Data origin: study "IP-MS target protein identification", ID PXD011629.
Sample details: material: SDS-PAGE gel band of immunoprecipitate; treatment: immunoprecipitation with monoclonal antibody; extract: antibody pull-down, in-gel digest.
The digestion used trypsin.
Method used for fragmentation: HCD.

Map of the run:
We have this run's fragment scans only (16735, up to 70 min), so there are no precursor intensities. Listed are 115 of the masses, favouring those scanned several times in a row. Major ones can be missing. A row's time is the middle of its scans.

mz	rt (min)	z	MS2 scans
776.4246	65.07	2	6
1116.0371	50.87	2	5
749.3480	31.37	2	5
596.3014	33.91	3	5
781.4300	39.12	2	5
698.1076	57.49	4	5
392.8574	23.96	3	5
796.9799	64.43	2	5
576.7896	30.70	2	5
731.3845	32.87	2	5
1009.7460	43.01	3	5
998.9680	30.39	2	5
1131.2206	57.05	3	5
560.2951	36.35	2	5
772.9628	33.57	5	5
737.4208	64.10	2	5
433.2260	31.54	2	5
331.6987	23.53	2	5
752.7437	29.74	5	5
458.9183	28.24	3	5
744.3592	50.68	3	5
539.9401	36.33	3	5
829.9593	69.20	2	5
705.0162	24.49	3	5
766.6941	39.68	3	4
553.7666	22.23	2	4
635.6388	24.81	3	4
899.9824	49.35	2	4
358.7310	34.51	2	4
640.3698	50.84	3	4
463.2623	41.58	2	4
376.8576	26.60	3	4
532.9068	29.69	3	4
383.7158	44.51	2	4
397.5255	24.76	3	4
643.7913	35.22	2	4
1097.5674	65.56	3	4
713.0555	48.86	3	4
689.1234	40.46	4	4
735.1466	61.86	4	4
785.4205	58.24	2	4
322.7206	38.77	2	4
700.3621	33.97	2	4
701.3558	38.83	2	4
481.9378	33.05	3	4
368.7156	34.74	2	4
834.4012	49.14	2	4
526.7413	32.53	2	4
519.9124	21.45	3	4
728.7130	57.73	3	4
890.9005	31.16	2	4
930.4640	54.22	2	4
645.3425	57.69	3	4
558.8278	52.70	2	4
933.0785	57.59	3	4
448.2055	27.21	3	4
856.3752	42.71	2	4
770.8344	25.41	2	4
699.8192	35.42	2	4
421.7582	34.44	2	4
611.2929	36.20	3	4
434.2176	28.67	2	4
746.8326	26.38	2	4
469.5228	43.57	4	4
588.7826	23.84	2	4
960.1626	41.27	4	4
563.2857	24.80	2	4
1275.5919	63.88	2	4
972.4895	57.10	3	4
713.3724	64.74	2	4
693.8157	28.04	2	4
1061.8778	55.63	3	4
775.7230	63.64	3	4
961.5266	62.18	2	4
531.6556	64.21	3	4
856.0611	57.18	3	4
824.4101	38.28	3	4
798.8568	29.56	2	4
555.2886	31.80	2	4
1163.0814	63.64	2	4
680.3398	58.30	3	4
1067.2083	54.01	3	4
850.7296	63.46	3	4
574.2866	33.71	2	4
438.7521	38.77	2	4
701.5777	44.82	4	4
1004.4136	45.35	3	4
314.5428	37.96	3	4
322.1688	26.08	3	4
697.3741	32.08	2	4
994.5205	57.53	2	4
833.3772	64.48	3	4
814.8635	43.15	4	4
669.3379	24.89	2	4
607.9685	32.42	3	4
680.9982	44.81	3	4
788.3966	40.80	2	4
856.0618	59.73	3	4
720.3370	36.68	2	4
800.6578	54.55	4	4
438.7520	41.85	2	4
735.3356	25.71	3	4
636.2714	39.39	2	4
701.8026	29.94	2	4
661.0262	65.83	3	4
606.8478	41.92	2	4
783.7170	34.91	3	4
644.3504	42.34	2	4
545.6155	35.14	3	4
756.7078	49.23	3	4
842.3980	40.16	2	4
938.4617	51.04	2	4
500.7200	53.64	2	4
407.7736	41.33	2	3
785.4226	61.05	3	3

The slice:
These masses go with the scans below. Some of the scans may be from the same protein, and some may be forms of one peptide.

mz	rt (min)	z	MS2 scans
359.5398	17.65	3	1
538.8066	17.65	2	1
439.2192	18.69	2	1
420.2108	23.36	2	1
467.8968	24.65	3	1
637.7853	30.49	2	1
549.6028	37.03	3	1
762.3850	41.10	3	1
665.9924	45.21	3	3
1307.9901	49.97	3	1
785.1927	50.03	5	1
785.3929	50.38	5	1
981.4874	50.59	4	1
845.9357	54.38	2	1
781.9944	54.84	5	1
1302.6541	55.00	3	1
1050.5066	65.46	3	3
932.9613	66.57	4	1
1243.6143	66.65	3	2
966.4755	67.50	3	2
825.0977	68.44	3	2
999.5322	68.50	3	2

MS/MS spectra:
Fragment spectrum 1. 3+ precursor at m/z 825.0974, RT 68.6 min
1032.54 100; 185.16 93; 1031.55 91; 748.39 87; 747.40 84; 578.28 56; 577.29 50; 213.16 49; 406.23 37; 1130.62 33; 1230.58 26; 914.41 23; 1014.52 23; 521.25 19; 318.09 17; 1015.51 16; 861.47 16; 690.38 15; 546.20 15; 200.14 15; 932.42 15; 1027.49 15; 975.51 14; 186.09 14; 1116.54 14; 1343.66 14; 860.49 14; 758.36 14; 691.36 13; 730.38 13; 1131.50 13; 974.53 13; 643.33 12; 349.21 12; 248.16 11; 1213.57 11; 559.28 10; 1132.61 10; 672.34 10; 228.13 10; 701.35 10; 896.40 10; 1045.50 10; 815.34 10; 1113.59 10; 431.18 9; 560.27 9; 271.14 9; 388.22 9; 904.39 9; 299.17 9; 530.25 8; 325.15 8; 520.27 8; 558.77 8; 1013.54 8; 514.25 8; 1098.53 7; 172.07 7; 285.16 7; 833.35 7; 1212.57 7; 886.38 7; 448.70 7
Sequence: LVSDDLDSSLANLVGNLGIGNGTTK (0.99)
Source protein: Phosphatidylinositol-binding clathrin assembly protein (PICALM, Q13492, Homo sapiens)
Peak labels:
185.16: a2
1031.55: y11
747.40: y8
577.29: y6
213.16: b2
406.23: y4
1130.62: y12
1230.58: b12
914.41: b9-18
1014.52: y11-17
318.09: internal SDD
690.38: y7
200.14: internal NL-28
932.42: b9
1027.49: b10-18
186.09: internal AN
1116.54: b11
1343.66: b13
860.49: y9
758.36: b7
730.38: y8-17
974.53: y10
643.33: b6
349.21: y3
248.16: y2
1213.57: b12-17
559.28: y6-18
228.13: internal NL
1045.50: b10
1113.59: y12-17
431.18: internal SDDL
560.27: y6-17
271.14: internal VGN
388.22: y4-18
299.17: internal LAN
530.25: b5
520.27: y5
1013.54: y11-18
1098.53: b11-18
172.07: internal GN
285.16: internal GNL
1212.57: b12-18

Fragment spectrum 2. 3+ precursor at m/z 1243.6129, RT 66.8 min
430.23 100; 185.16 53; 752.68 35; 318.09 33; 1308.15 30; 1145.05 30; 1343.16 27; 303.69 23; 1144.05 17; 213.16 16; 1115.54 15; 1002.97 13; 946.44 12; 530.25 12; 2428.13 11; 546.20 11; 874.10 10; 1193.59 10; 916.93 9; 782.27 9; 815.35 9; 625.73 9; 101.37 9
Sequence: LVSDDLDSSLANLVGNLGIGN[Deamidated]GTTKNDVNWSQPGEK (0.35); LVSDDLDSSLANLVGNLGIGNGTTKNDVN[Deamidated]WSQPGEK (0.10); LVSDDLDSSLANLVGNLGIGNGTTKN[Deamidated]DVNWSQPGEK (0.05); something else (0.50)
The fragments leave the site open.
Source protein: Phosphatidylinositol-binding clathrin assembly protein (PICALM, Q13492, Homo sapiens), if the peptide is right
Peak labels (first sequence):
430.23: y4
185.16: a2
318.09: internal SDD
1343.16: b27^2+
1144.05: y22^2+
213.16: b2
1115.54: y21^2+
530.25: b5
1193.59: y23^2+
916.93: y17^2+

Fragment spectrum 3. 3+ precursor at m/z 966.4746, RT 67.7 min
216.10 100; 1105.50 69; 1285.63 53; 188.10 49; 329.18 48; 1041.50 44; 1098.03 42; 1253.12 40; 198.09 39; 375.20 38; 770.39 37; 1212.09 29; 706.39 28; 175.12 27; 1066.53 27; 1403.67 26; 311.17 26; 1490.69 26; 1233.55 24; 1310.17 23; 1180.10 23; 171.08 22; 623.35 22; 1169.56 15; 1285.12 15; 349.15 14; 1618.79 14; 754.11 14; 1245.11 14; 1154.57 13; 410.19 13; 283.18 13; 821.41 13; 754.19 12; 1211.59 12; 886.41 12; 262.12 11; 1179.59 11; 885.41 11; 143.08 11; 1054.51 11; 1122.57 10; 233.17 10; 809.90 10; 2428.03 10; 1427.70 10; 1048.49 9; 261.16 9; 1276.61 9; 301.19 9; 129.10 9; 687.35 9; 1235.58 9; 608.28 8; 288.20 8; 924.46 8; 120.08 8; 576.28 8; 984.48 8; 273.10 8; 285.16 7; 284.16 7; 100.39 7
Sequence: NTLFNLSNFLDKSGLQGYDM[Oxidation]STFIR (0.99)
Source protein: Phosphatidylinositol-binding clathrin assembly protein (PICALM, Q13492, Homo sapiens)
Peak labels:
216.10: b2
1105.50: y9
188.10: a2
329.18: b3
1041.50: y9-64
1098.03: y19^2+
1253.12: y22-64^2+
198.09: b2-18
375.20: internal LFN
770.39: y6
1212.09: y21^2+ iso1
706.39: y6-64
175.12: y1
1403.67: y12
311.17: b3-18
1490.69: y13
1233.55: y10
1180.10: y21-64^2+ iso1
623.35: y5
1169.56: y10-64
1285.12: y22^2+
349.15: internal SNF
1618.79: y14
1154.57: y20^2+
821.41: y7-64
1211.59: y21^2+
886.41: y7 iso1
262.12: internal FN
1179.59: y21-64^2+
885.41: y7
1054.51: y18^2+
1122.57: y20-64^2+
233.17: internal LF-28
809.90: y14^2+
1048.49: y8
261.16: internal LF
1276.61: y22-17^2+
301.19: a3
608.28: y10-18^2+
288.20: y2
120.08: imm F
984.48: y8-64

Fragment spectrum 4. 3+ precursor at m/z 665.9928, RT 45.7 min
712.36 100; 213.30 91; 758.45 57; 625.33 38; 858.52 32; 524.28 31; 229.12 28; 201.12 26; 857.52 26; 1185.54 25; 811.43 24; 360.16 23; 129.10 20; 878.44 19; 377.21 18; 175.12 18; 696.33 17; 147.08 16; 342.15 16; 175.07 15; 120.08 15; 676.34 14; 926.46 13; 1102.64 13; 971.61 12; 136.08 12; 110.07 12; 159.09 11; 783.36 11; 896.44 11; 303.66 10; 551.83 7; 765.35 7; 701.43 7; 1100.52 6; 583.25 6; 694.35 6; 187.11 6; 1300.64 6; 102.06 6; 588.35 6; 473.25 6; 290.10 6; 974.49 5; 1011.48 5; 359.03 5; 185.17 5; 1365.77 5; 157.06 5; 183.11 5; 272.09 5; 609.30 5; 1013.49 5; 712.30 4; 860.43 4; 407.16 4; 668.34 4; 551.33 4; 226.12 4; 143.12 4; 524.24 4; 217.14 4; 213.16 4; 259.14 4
Sequence: SSGDVHLSISSDVSTFTTR (0.98)
Source protein: Phosphatidylinositol-binding clathrin assembly protein (PICALM, Q13492, Homo sapiens)
Peak labels:
712.36: y6
625.33: y5
524.28: y4
201.12: internal LS
1185.54: b12
811.43: y7
878.44: b9-18
377.21: y3
175.12: y1
696.33: b7
147.08: a2
175.07: b2
120.08: imm F
926.46: y8
110.07: imm H
783.36: b8
896.44: b9
765.35: b8-18
1100.52: y10
583.25: b6
694.35: y6-18
187.11: internal VS
1300.64: y12
290.10: internal SSD
157.06: b2-18
183.11: internal LS-18
272.09: internal SSD-18
1013.49: y9
668.34: a7
259.14: y2-17
Looks chimeric with: EVMLVGIGDKIR [z=2] - b2 229.12, b3 360.16, b4 473.25, y5 588.35, y6 701.43, y7 758.45, y8 857.52

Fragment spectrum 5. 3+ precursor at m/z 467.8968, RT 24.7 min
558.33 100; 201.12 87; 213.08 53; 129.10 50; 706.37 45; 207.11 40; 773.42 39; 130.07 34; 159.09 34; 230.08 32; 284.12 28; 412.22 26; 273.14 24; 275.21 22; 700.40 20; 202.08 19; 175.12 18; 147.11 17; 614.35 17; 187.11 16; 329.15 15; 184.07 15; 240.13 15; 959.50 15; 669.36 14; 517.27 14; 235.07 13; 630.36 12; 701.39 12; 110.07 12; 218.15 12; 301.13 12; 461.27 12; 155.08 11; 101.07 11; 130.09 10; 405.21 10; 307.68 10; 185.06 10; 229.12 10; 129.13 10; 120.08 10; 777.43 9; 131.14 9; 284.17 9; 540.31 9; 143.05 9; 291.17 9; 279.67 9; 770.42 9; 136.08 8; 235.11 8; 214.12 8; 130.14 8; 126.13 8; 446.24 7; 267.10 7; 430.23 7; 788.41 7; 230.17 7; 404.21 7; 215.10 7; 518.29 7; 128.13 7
Sequence: NDVNWSQPGEKK (0.99)
Source protein: Phosphatidylinositol-binding clathrin assembly protein (PICALM, Q13492, Homo sapiens)
Peak labels:
558.33: y5
129.10: y1-18
773.42: y7
159.09: imm W
230.08: b2
284.12: internal PGE
412.22: internal PGEK
275.21: y2
202.08: a2
147.11: y1
329.15: b3
959.50: y8
669.36: y6-17
461.27: y4
101.07: imm Q
130.09: y1-17
540.31: y5-18
279.67: y5^2+

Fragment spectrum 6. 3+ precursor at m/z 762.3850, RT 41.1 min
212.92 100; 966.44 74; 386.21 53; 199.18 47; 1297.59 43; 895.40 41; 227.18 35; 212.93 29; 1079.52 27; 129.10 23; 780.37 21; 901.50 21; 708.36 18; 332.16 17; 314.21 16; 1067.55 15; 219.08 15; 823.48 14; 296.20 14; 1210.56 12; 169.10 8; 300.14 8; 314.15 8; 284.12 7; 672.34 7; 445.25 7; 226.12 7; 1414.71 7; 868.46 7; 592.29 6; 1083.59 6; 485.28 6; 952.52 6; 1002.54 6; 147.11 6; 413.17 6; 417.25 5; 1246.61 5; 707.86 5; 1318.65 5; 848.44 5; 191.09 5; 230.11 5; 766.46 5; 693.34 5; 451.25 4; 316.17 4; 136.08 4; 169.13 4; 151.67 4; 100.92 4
Sequence: no confident match

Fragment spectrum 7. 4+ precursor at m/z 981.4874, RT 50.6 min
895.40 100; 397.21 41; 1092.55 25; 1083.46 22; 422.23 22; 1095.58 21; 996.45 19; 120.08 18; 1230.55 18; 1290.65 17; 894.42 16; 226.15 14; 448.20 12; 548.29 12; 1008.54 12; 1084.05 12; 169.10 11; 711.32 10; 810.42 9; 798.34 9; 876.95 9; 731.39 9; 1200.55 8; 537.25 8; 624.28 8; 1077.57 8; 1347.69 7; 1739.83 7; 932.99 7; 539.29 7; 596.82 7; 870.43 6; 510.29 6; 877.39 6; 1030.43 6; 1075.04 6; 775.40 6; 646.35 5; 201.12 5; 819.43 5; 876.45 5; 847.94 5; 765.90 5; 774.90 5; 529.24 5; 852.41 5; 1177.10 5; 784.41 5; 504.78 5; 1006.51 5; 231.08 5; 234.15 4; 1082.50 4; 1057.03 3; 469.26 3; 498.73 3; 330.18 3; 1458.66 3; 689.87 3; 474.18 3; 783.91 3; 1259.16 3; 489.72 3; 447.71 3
Sequence: KPHTSLTTAASPVSTSAGGIM[Oxidation]TAPAIDIFSTPSSSN[Deamidated]STSK (0.98)
Source protein: Phosphatidylinositol-binding clathrin assembly protein (PICALM, Q13492, Homo sapiens)
Peak labels:
895.40: y9
397.21: internal PAID
1092.55: b23^2+
422.23: y4
1095.58: b11
996.45: y10
120.08: imm F
1230.55: y12
1290.65: b27^2+
226.15: b2
448.20: y9^2+
548.29: b11^2+
1008.54: b10
1084.05: b23-17^2+
169.10: internal AP
711.32: y7
810.42: b17-18^2+
798.34: y8
876.95: b19^2+ iso1
731.39: b15-18^2+
537.25: y5
624.28: y6
1077.57: b11-18
1739.83: y17
932.99: b20^2+
539.29: b11-18^2+
596.82: b12^2+
870.43: y17^2+
510.29: internal PAIDI
877.39: y9-18
775.40: b16-17^2+
646.35: b13^2+
201.12: internal SL
819.43: b17^2+
876.45: b19^2+
847.94: b18^2+
774.90: b16-18^2+
784.41: b16^2+ iso1
504.78: b10^2+
1006.51: b21^2+
234.15: y2
1057.03: b22^2+
469.26: b9^2+
498.73: y10^2+
1458.66: y14
689.87: b14^2+
474.18: internal PSSSN[Deamidated]
783.91: b16^2+
489.72: y10-18^2+

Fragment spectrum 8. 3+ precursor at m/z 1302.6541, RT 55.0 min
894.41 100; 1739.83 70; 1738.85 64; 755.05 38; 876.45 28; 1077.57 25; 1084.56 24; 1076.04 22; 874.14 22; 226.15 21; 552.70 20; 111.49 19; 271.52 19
Sequence: KPHTSLTTAASPVSTSAGGIMTAPAIDIFSTPSSSNSTSK (0.60); something else (0.40)
Source protein: Phosphatidylinositol-binding clathrin assembly protein (PICALM, Q13492, Homo sapiens), if the peptide is right
Peak labels:
894.41: y9
1738.85: y17
876.45: b19^2+
1077.57: b11-18
1084.56: b23^2+
1076.04: b23-17^2+
226.15: b2

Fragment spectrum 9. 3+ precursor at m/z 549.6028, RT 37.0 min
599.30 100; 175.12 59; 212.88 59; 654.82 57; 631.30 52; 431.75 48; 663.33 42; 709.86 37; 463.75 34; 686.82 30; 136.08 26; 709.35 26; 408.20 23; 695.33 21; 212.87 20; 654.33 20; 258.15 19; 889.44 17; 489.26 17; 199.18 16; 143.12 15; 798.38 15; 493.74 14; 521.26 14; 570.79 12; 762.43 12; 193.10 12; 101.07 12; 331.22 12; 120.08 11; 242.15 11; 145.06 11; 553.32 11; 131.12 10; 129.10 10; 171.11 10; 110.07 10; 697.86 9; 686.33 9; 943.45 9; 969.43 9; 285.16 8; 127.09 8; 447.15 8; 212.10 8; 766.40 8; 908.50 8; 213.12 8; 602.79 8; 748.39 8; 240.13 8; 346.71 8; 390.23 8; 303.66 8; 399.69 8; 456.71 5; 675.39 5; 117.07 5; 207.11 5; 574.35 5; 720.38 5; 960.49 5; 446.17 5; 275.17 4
Sequence: SGLQGYDM[Oxidation]STFIRR (0.99)
Source protein: Phosphatidylinositol-binding clathrin assembly protein (PICALM, Q13492, Homo sapiens)
Peak labels:
599.30: y10-64^2+
175.12: y1
631.30: y10^2+
431.75: y7-64^2+
663.33: y11-64^2+
463.75: y7^2+
686.82: y11-17^2+
136.08: imm Y
695.33: y11^2+
258.15: b3
489.26: y8-64^2+
521.26: y8^2+
570.79: y9-64^2+
762.43: y6-17
101.07: imm Q
331.22: y2
120.08: imm F
145.06: b2
686.33: y11-18^2+
602.79: y9^2+
240.13: b3-18
346.71: y5^2+
390.23: y6^2+
675.39: y5-17
117.07: a2
574.35: y4-17

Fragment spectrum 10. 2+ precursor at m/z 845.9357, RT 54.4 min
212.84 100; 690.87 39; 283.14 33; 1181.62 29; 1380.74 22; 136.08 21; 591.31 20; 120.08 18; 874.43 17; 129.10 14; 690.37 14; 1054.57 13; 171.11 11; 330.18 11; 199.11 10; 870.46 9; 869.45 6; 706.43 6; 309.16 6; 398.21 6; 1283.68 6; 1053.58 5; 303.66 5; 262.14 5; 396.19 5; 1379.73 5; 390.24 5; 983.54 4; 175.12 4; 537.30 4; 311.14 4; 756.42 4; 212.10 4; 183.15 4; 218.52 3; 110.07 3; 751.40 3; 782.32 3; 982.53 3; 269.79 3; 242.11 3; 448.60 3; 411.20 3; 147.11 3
Sequence: unknown

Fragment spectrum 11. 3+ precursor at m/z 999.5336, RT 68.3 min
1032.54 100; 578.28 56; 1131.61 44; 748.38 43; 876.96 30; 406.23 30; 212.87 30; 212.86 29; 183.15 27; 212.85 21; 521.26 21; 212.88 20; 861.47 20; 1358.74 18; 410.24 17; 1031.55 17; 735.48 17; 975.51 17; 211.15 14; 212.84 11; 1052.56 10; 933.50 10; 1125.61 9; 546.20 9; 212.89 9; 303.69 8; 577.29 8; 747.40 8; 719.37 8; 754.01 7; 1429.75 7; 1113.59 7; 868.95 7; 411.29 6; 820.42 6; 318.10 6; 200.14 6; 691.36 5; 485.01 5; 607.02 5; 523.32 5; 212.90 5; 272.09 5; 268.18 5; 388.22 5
Sequence: LPPSKLVSDDLDSSLANLVGNLGIGN[Deamidated]GTTK (0.99)
Source protein: Phosphatidylinositol-binding clathrin assembly protein (PICALM, Q13492, Homo sapiens)
Peak labels:
1032.54: y11
578.28: y6
1131.61: y12
748.38: y8
876.96: b17^2+
406.23: y4
183.15: a2
521.26: y5
861.47: y9
1358.74: y14
410.24: internal PPSK
735.48: b7
975.51: y10
211.15: b2
1052.56: b10
933.50: b18^2+
1429.75: y15
1113.59: y12-18
318.10: internal SDD
691.36: y7
523.32: b5
388.22: y4-18

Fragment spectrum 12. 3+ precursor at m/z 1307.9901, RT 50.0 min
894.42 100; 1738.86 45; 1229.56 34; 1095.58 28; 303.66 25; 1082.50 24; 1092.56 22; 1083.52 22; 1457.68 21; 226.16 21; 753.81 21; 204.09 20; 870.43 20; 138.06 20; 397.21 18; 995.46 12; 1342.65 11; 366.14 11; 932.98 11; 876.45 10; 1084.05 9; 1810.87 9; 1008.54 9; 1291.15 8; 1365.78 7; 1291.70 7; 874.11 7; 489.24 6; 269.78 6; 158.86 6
Against scan 7, this peptide measures about 0.97 Da lighter. Shared peaks include that scan's b2, b10, b11, b19^2+, b20^2+ and b23^2+. Shifted by that mass: scan 7's y9 to 894.42, y10 to 995.46, y12 to 1229.56, y14 to 1457.68, y17 to 1738.86.
Sequence: KPHTSLTTAASPVSTSAGGIM[Oxidation]TAPAIDIFSTPSSSNSTSK (0.90)
Source protein: Phosphatidylinositol-binding clathrin assembly protein (PICALM, Q13492, Homo sapiens)
Peak labels:
894.42: y9
1738.86: y17
1229.56: y12
1095.58: b11
1082.50: y11
1092.56: b23^2+
1457.68: y14
226.16: b2
397.21: internal PAID
995.46: y10
1342.65: y13
932.98: b20^2+
876.45: b19^2+
1084.05: b23-17^2+
1008.54: b10
1291.70: b13

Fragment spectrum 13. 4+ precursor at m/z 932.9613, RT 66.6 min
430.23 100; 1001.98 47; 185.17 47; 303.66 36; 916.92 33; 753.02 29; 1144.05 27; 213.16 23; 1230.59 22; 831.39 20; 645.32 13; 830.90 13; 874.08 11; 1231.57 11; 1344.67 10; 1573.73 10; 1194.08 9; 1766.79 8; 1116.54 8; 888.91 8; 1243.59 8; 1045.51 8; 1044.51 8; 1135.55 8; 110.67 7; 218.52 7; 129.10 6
Relative to scan 1, the neutral mass is about 1255.55 Da heavier. Shared peaks include scan 1's b2, b10, b11 and b12.
Sequence: LVSDDLDSSLANLVGNLGIGN[Deamidated]GTTKNDVNWSQPGEK (0.90)
Source protein: Phosphatidylinositol-binding clathrin assembly protein (PICALM, Q13492, Homo sapiens)
Peak labels:
430.23: y4
1001.98: y19^2+
185.17: a2
916.92: y17^2+
1144.05: y22^2+
213.16: b2
1230.59: b12
831.39: y7
645.32: y6
830.90: y15^2+
1116.54: b11
1045.51: b10
1044.51: y9
1135.55: y22-17^2+
129.10: y1-18

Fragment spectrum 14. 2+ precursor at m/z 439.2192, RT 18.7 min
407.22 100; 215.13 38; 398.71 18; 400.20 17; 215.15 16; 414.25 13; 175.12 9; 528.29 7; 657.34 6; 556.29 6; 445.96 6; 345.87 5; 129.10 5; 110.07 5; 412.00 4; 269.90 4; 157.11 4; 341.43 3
Sequence: RGADGVM[Oxidation]R (0.90)
Source protein: Phosphatidylinositol-binding clathrin assembly protein (PICALM, Q13492, Homo sapiens)
Peak labels:
407.22: parent-64^2+
400.20: b4
414.25: y4-64
175.12: y1
528.29: a6
657.34: y7-64
556.29: b6
157.11: y1-18

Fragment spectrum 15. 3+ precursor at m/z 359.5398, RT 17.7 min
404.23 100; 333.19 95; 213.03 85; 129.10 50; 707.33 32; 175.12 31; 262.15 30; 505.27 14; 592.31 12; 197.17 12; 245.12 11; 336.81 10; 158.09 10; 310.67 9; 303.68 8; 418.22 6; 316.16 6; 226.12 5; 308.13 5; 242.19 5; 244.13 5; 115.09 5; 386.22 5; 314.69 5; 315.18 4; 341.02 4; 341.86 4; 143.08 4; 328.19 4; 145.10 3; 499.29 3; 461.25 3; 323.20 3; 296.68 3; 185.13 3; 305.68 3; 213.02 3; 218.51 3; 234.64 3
Sequence: KIKDSTAASR (0.99)
Source protein: Phosphatidylinositol-binding clathrin assembly protein (PICALM, Q13492, Homo sapiens)
Peak labels:
404.23: y4
333.19: y3
707.33: y7
175.12: y1
262.15: y2
505.27: y5
592.31: y6
245.12: y2-17
158.09: y1-17
418.22: y8^2+
316.16: y3-17
242.19: b2
244.13: internal KD
115.09: internal AA-28
386.22: y4-18
315.18: y3-18
143.08: internal AA
328.19: b6-18^2+
234.64: b4-17^2+

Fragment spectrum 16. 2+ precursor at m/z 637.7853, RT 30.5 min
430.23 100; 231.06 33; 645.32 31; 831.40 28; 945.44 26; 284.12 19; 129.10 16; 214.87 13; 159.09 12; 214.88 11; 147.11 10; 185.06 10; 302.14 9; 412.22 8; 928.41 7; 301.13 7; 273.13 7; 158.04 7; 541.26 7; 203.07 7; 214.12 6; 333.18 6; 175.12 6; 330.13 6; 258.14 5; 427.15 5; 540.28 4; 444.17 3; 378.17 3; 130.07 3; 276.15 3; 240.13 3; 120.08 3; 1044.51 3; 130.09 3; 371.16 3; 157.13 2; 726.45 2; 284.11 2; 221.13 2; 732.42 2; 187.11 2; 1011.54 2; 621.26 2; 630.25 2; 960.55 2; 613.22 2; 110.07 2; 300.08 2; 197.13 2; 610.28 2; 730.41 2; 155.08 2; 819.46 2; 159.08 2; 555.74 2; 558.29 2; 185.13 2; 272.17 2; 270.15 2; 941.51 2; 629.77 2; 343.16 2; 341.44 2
Against scan 13, the neutral mass is about 2454.26 Da lighter. Recurring here: scan 13's y4, y6, y7 and y9.
Sequence: N[Deamidated]DVNWSQPGEK (0.98)
Source protein: Phosphatidylinositol-binding clathrin assembly protein (PICALM, Q13492, Homo sapiens)
Peak labels:
430.23: y4
231.06: b2
645.32: y6
831.40: y7
945.44: y8
284.12: internal PGE
129.10: y1-18
159.09: imm W
147.11: y1
302.14: a3
412.22: y4-18
928.41: y8-17
301.13: internal NW
273.13: internal NW-28
541.26: y5-17
203.07: a2
214.12: internal VN
333.18: y3
330.13: b3
258.14: y2-18
427.15: b4-17
540.28: y5-18
444.17: b4
276.15: y2
1044.51: y9
130.09: y1-17
630.25: b5
613.22: b5-17
155.08: internal PG
558.29: y5

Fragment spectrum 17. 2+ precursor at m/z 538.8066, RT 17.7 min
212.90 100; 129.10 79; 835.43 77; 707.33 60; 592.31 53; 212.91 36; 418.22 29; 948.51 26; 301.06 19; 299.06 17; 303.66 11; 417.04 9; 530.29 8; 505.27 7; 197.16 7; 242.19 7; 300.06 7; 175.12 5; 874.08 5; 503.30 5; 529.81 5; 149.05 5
Same neutral mass as scan 15, at another charge and at about the same time. Recurring here: that scan's b2, y1, y5, y6, y7 and y8^2+.
Sequence: KIKDSTAASR (0.99)
Source protein: Phosphatidylinositol-binding clathrin assembly protein (PICALM, Q13492, Homo sapiens)
Peak labels:
835.43: y8
707.33: y7
592.31: y6
418.22: y8^2+
948.51: y9
530.29: parent-17^2+
505.27: y5
242.19: b2
175.12: y1
529.81: parent-18^2+

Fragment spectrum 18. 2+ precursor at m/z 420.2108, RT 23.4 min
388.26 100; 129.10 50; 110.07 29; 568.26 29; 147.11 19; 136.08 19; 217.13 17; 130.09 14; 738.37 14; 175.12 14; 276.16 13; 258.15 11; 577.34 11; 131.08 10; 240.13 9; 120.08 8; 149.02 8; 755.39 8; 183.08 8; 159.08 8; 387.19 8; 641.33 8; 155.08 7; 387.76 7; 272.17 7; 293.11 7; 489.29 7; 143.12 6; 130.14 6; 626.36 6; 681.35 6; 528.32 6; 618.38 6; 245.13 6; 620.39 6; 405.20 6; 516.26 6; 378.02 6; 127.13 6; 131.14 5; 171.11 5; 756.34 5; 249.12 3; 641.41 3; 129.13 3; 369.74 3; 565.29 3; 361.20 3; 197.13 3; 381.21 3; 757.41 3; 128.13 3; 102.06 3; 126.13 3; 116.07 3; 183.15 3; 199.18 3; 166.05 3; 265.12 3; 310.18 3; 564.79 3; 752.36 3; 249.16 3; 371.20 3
Sequence: TGIYEEK (0.99)
Source protein: Calnexin (CANX, P27824, Homo sapiens)
Peak labels:
129.10: y1-18
568.26: y4
147.11: y1
136.08: imm Y
130.09: y1-17
738.37: y6
276.16: y2
258.15: y2-18
131.08: a2
159.08: b2
387.19: y3-18
681.35: y5
405.20: y3
102.06: imm E

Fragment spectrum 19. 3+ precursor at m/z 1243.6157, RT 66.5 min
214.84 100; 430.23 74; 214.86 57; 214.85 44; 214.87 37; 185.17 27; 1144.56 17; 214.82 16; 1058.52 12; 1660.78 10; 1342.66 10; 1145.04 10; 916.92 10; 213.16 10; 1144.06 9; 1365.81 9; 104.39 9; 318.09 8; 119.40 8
Sequence: LVSDDLDSSLANLVGNLGIGN[Deamidated]GTTKNDVNWSQPGEK (0.45); something else (0.55)
Source protein: Phosphatidylinositol-binding clathrin assembly protein (PICALM, Q13492, Homo sapiens), if the peptide is right
Peak labels:
430.23: y4
185.17: a2
1144.56: y22^2+ iso1
1058.52: y20^2+
1660.78: y15
1342.66: y26^2+
916.92: y17^2+
213.16: b2
1144.06: y22^2+
318.09: internal SDD

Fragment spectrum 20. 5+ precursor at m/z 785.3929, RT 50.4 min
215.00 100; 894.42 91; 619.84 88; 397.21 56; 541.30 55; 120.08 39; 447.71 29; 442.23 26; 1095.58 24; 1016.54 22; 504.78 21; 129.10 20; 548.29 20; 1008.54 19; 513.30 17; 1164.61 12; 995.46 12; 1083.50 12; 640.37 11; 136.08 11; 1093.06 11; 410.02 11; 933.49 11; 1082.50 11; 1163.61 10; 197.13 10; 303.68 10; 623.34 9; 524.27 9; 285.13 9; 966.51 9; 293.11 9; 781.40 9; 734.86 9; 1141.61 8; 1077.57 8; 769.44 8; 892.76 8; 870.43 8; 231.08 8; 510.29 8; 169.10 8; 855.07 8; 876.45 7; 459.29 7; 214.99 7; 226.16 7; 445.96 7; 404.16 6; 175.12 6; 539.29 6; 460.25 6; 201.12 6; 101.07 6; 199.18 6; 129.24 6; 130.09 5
Sequence: KPHTSLTTAASPVSTSAGGIM[Oxidation]TAPAIDIFSTPSSSNSTSK at M+1 (0.55); something else (0.45)
Source protein: Phosphatidylinositol-binding clathrin assembly protein (PICALM, Q13492, Homo sapiens), if the peptide is right
Peak labels:
894.42: y9
397.21: internal PAID
120.08: imm F
447.71: y9^2+
1095.58: b11
504.78: b10^2+
129.10: y1-18
548.29: b11^2+
1008.54: b10
995.46: y10
1083.50: y11 iso1
1082.50: y11
1077.57: b11-18
510.29: internal PAIDI
876.45: b19^2+
226.16: b2
539.29: b11-18^2+
460.25: b14^3+
130.09: y1-17

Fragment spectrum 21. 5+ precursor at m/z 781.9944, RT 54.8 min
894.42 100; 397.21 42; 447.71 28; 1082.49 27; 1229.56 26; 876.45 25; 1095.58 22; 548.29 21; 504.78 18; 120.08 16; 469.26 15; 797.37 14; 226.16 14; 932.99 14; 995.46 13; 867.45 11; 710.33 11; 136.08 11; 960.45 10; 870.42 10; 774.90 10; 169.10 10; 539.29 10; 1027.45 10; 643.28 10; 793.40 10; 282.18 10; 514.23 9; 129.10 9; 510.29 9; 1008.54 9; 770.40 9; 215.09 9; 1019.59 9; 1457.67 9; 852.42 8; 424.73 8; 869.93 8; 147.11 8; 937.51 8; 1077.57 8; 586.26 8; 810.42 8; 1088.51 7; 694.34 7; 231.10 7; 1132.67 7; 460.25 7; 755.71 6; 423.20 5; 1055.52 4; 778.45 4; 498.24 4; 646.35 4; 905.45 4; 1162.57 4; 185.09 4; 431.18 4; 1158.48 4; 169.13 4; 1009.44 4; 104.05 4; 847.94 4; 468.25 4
Relative to scan 12, the neutral mass is about 16.01 Da lighter. Shared peaks include scan 12's b11, b19^2+, b20^2+, y9, y10, y11, y12 and y14.
Sequence: KPHTSLTTAASPVSTSAGGIMTAPAIDIFSTPSSSNSTSK (0.99)
Source protein: Phosphatidylinositol-binding clathrin assembly protein (PICALM, Q13492, Homo sapiens)
Peak labels:
894.42: y9
397.21: internal PAID
447.71: y9^2+
1082.49: y11
1229.56: y12
876.45: b19^2+
1095.58: b11
548.29: b11^2+
504.78: b10^2+
120.08: imm F
469.26: b9^2+
797.37: y8
226.16: b2
932.99: b20^2+
995.46: y10
867.45: b19-18^2+
710.33: y7
870.42: y17^2+ iso1
774.90: b16-18^2+
169.10: internal AP
539.29: b11-18^2+
282.18: internal PAI
129.10: y1-18
510.29: internal PAIDI
1008.54: b10
1457.67: y14
424.73: b8-18^2+
869.93: y17^2+
147.11: y1
937.51: b9
1077.57: b11-18
810.42: b17-18^2+
460.25: b14^3+
423.20: internal PHTS
498.24: y10^2+
646.35: b13^2+
905.45: y18^2+
185.09: internal SP
104.05: imm M
847.94: b18^2+

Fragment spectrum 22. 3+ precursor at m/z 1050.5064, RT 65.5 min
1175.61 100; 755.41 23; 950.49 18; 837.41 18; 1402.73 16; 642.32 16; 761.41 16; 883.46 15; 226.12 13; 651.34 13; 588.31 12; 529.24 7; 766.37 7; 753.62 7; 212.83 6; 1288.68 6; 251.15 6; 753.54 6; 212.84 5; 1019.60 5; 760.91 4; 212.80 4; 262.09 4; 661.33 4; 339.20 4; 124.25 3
Sequence: HLDYLIQC[Carbamidomethyl]TNEM[Oxidation]NVNIPQLADSLFER (0.99)
Source protein: Phosphatidylinositol-binding clathrin assembly protein (PICALM, Q13492, Homo sapiens)
Peak labels:
1175.61: y10
755.41: b6
950.49: y8
837.41: y7
1402.73: y12
642.32: b5
883.46: b7
226.12: y3^2+
651.34: y5
588.31: y10^2+
529.24: b4
766.37: y6
1288.68: y11
251.15: b2
262.09: internal C[Carbamidomethyl]T
339.20: internal IPQ

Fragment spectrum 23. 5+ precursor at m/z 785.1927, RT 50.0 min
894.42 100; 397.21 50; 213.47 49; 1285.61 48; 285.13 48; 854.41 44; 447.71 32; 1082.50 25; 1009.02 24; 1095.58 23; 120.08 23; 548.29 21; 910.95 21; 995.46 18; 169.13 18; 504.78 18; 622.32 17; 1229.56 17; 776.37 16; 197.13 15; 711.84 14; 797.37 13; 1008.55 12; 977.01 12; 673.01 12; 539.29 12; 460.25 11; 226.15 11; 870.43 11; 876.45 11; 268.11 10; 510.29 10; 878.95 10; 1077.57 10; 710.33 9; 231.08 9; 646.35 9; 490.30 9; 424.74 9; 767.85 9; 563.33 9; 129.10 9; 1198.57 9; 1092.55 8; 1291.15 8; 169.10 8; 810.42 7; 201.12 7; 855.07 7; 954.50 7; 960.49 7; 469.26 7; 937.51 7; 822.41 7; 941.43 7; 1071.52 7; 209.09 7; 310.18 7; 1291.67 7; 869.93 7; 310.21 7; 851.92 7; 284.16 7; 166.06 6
Same neutral mass as scan 12, in a different charge state and at about the same time. Recurring here: scan 12's b10, b11, b19^2+, b23^2+, y9, y10, y11 and y12.
Sequence: KPHTSLTTAASPVSTSAGGIM[Oxidation]TAPAIDIFSTPSSSNSTSK (0.90)
Source protein: Phosphatidylinositol-binding clathrin assembly protein (PICALM, Q13492, Homo sapiens)
Peak labels:
894.42: y9
397.21: internal PAID
447.71: y9^2+
1082.50: y11
1095.58: b11
120.08: imm F
548.29: b11^2+
995.46: y10
169.13: internal PV-28
504.78: b10^2+
1229.56: y12
197.13: internal PV
797.37: y8
1008.55: b10
539.29: b11-18^2+
460.25: b14^3+
226.15: b2
870.43: y17^2+ iso1
876.45: b19^2+
510.29: internal PAIDI
1077.57: b11-18
710.33: y7
646.35: b13^2+
424.74: b8-18^2+
129.10: y1-18
1092.55: b23^2+
169.10: internal AP
810.42: b17-18^2+
201.12: internal SL
469.26: b9^2+
937.51: b9
869.93: y17^2+
284.16: internal SPV

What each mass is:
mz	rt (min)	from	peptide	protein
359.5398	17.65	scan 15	KIKDSTAASR	PICALM
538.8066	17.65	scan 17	KIKDSTAASR	PICALM
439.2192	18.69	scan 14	RGADGVM[Oxidation]R	PICALM
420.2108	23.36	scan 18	TGIYEEK	CANX
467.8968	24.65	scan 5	NDVNWSQPGEKK	PICALM
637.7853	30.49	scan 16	N[Deamidated]DVNWSQPGEK	PICALM
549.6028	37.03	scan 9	SGLQGYDM[Oxidation]STFIRR	PICALM
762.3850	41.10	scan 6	unknown	-
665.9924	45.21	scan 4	SSGDVHLSISSDVSTFTTR	PICALM
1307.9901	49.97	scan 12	KPHTSLTTAASPVSTSAGGIM[Oxidation]TAPAIDIFSTPSSSNSTSK	PICALM
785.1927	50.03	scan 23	KPHTSLTTAASPVSTSAGGIM[Oxidation]TAPAIDIFSTPSSSNSTSK	PICALM
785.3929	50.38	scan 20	KPHTSLTTAASPVSTSAGGIM[Oxidation]TAPAIDIFSTPSSSNSTSK at M+1 (uncertain)	PICALM, if the peptide is right
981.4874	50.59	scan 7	KPHTSLTTAASPVSTSAGGIM[Oxidation]TAPAIDIFSTPSSSN[Deamidated]STSK	PICALM
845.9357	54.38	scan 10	unknown	-
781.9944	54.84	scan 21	KPHTSLTTAASPVSTSAGGIMTAPAIDIFSTPSSSNSTSK	PICALM
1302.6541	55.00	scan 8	KPHTSLTTAASPVSTSAGGIMTAPAIDIFSTPSSSNSTSK (uncertain)	PICALM, if the peptide is right
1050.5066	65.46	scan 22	HLDYLIQC[Carbamidomethyl]TNEM[Oxidation]NVNIPQLADSLFER	PICALM
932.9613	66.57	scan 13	LVSDDLDSSLANLVGNLGIGN[Deamidated]GTTKNDVNWSQPGEK	PICALM
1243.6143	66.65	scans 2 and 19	LVSDDLDSSLANLVGNLGIGN[Deamidated]GTTKNDVNWSQPGEK (only a guess)	PICALM, if the peptide is right
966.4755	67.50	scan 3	NTLFNLSNFLDKSGLQGYDM[Oxidation]STFIR	PICALM
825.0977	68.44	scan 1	LVSDDLDSSLANLVGNLGIGNGTTK	PICALM
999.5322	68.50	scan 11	LPPSKLVSDDLDSSLANLVGNLGIGN[Deamidated]GTTK	PICALM

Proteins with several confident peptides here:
- Scans 1, 3, 4, 5, 7, 9, 11, 12, 13, 14, 15, 16, 17, 21, 22 and 23: 12 peptides of Phosphatidylinositol-binding clathrin assembly protein (PICALM, Q13492, Homo sapiens). These scans cover residues 41-66, 101-126, 150-157, 289-298, 349-388, 443-461 and 530-571 of its 652 residues. Scans 2, 8, 19 and 20 may belong here too.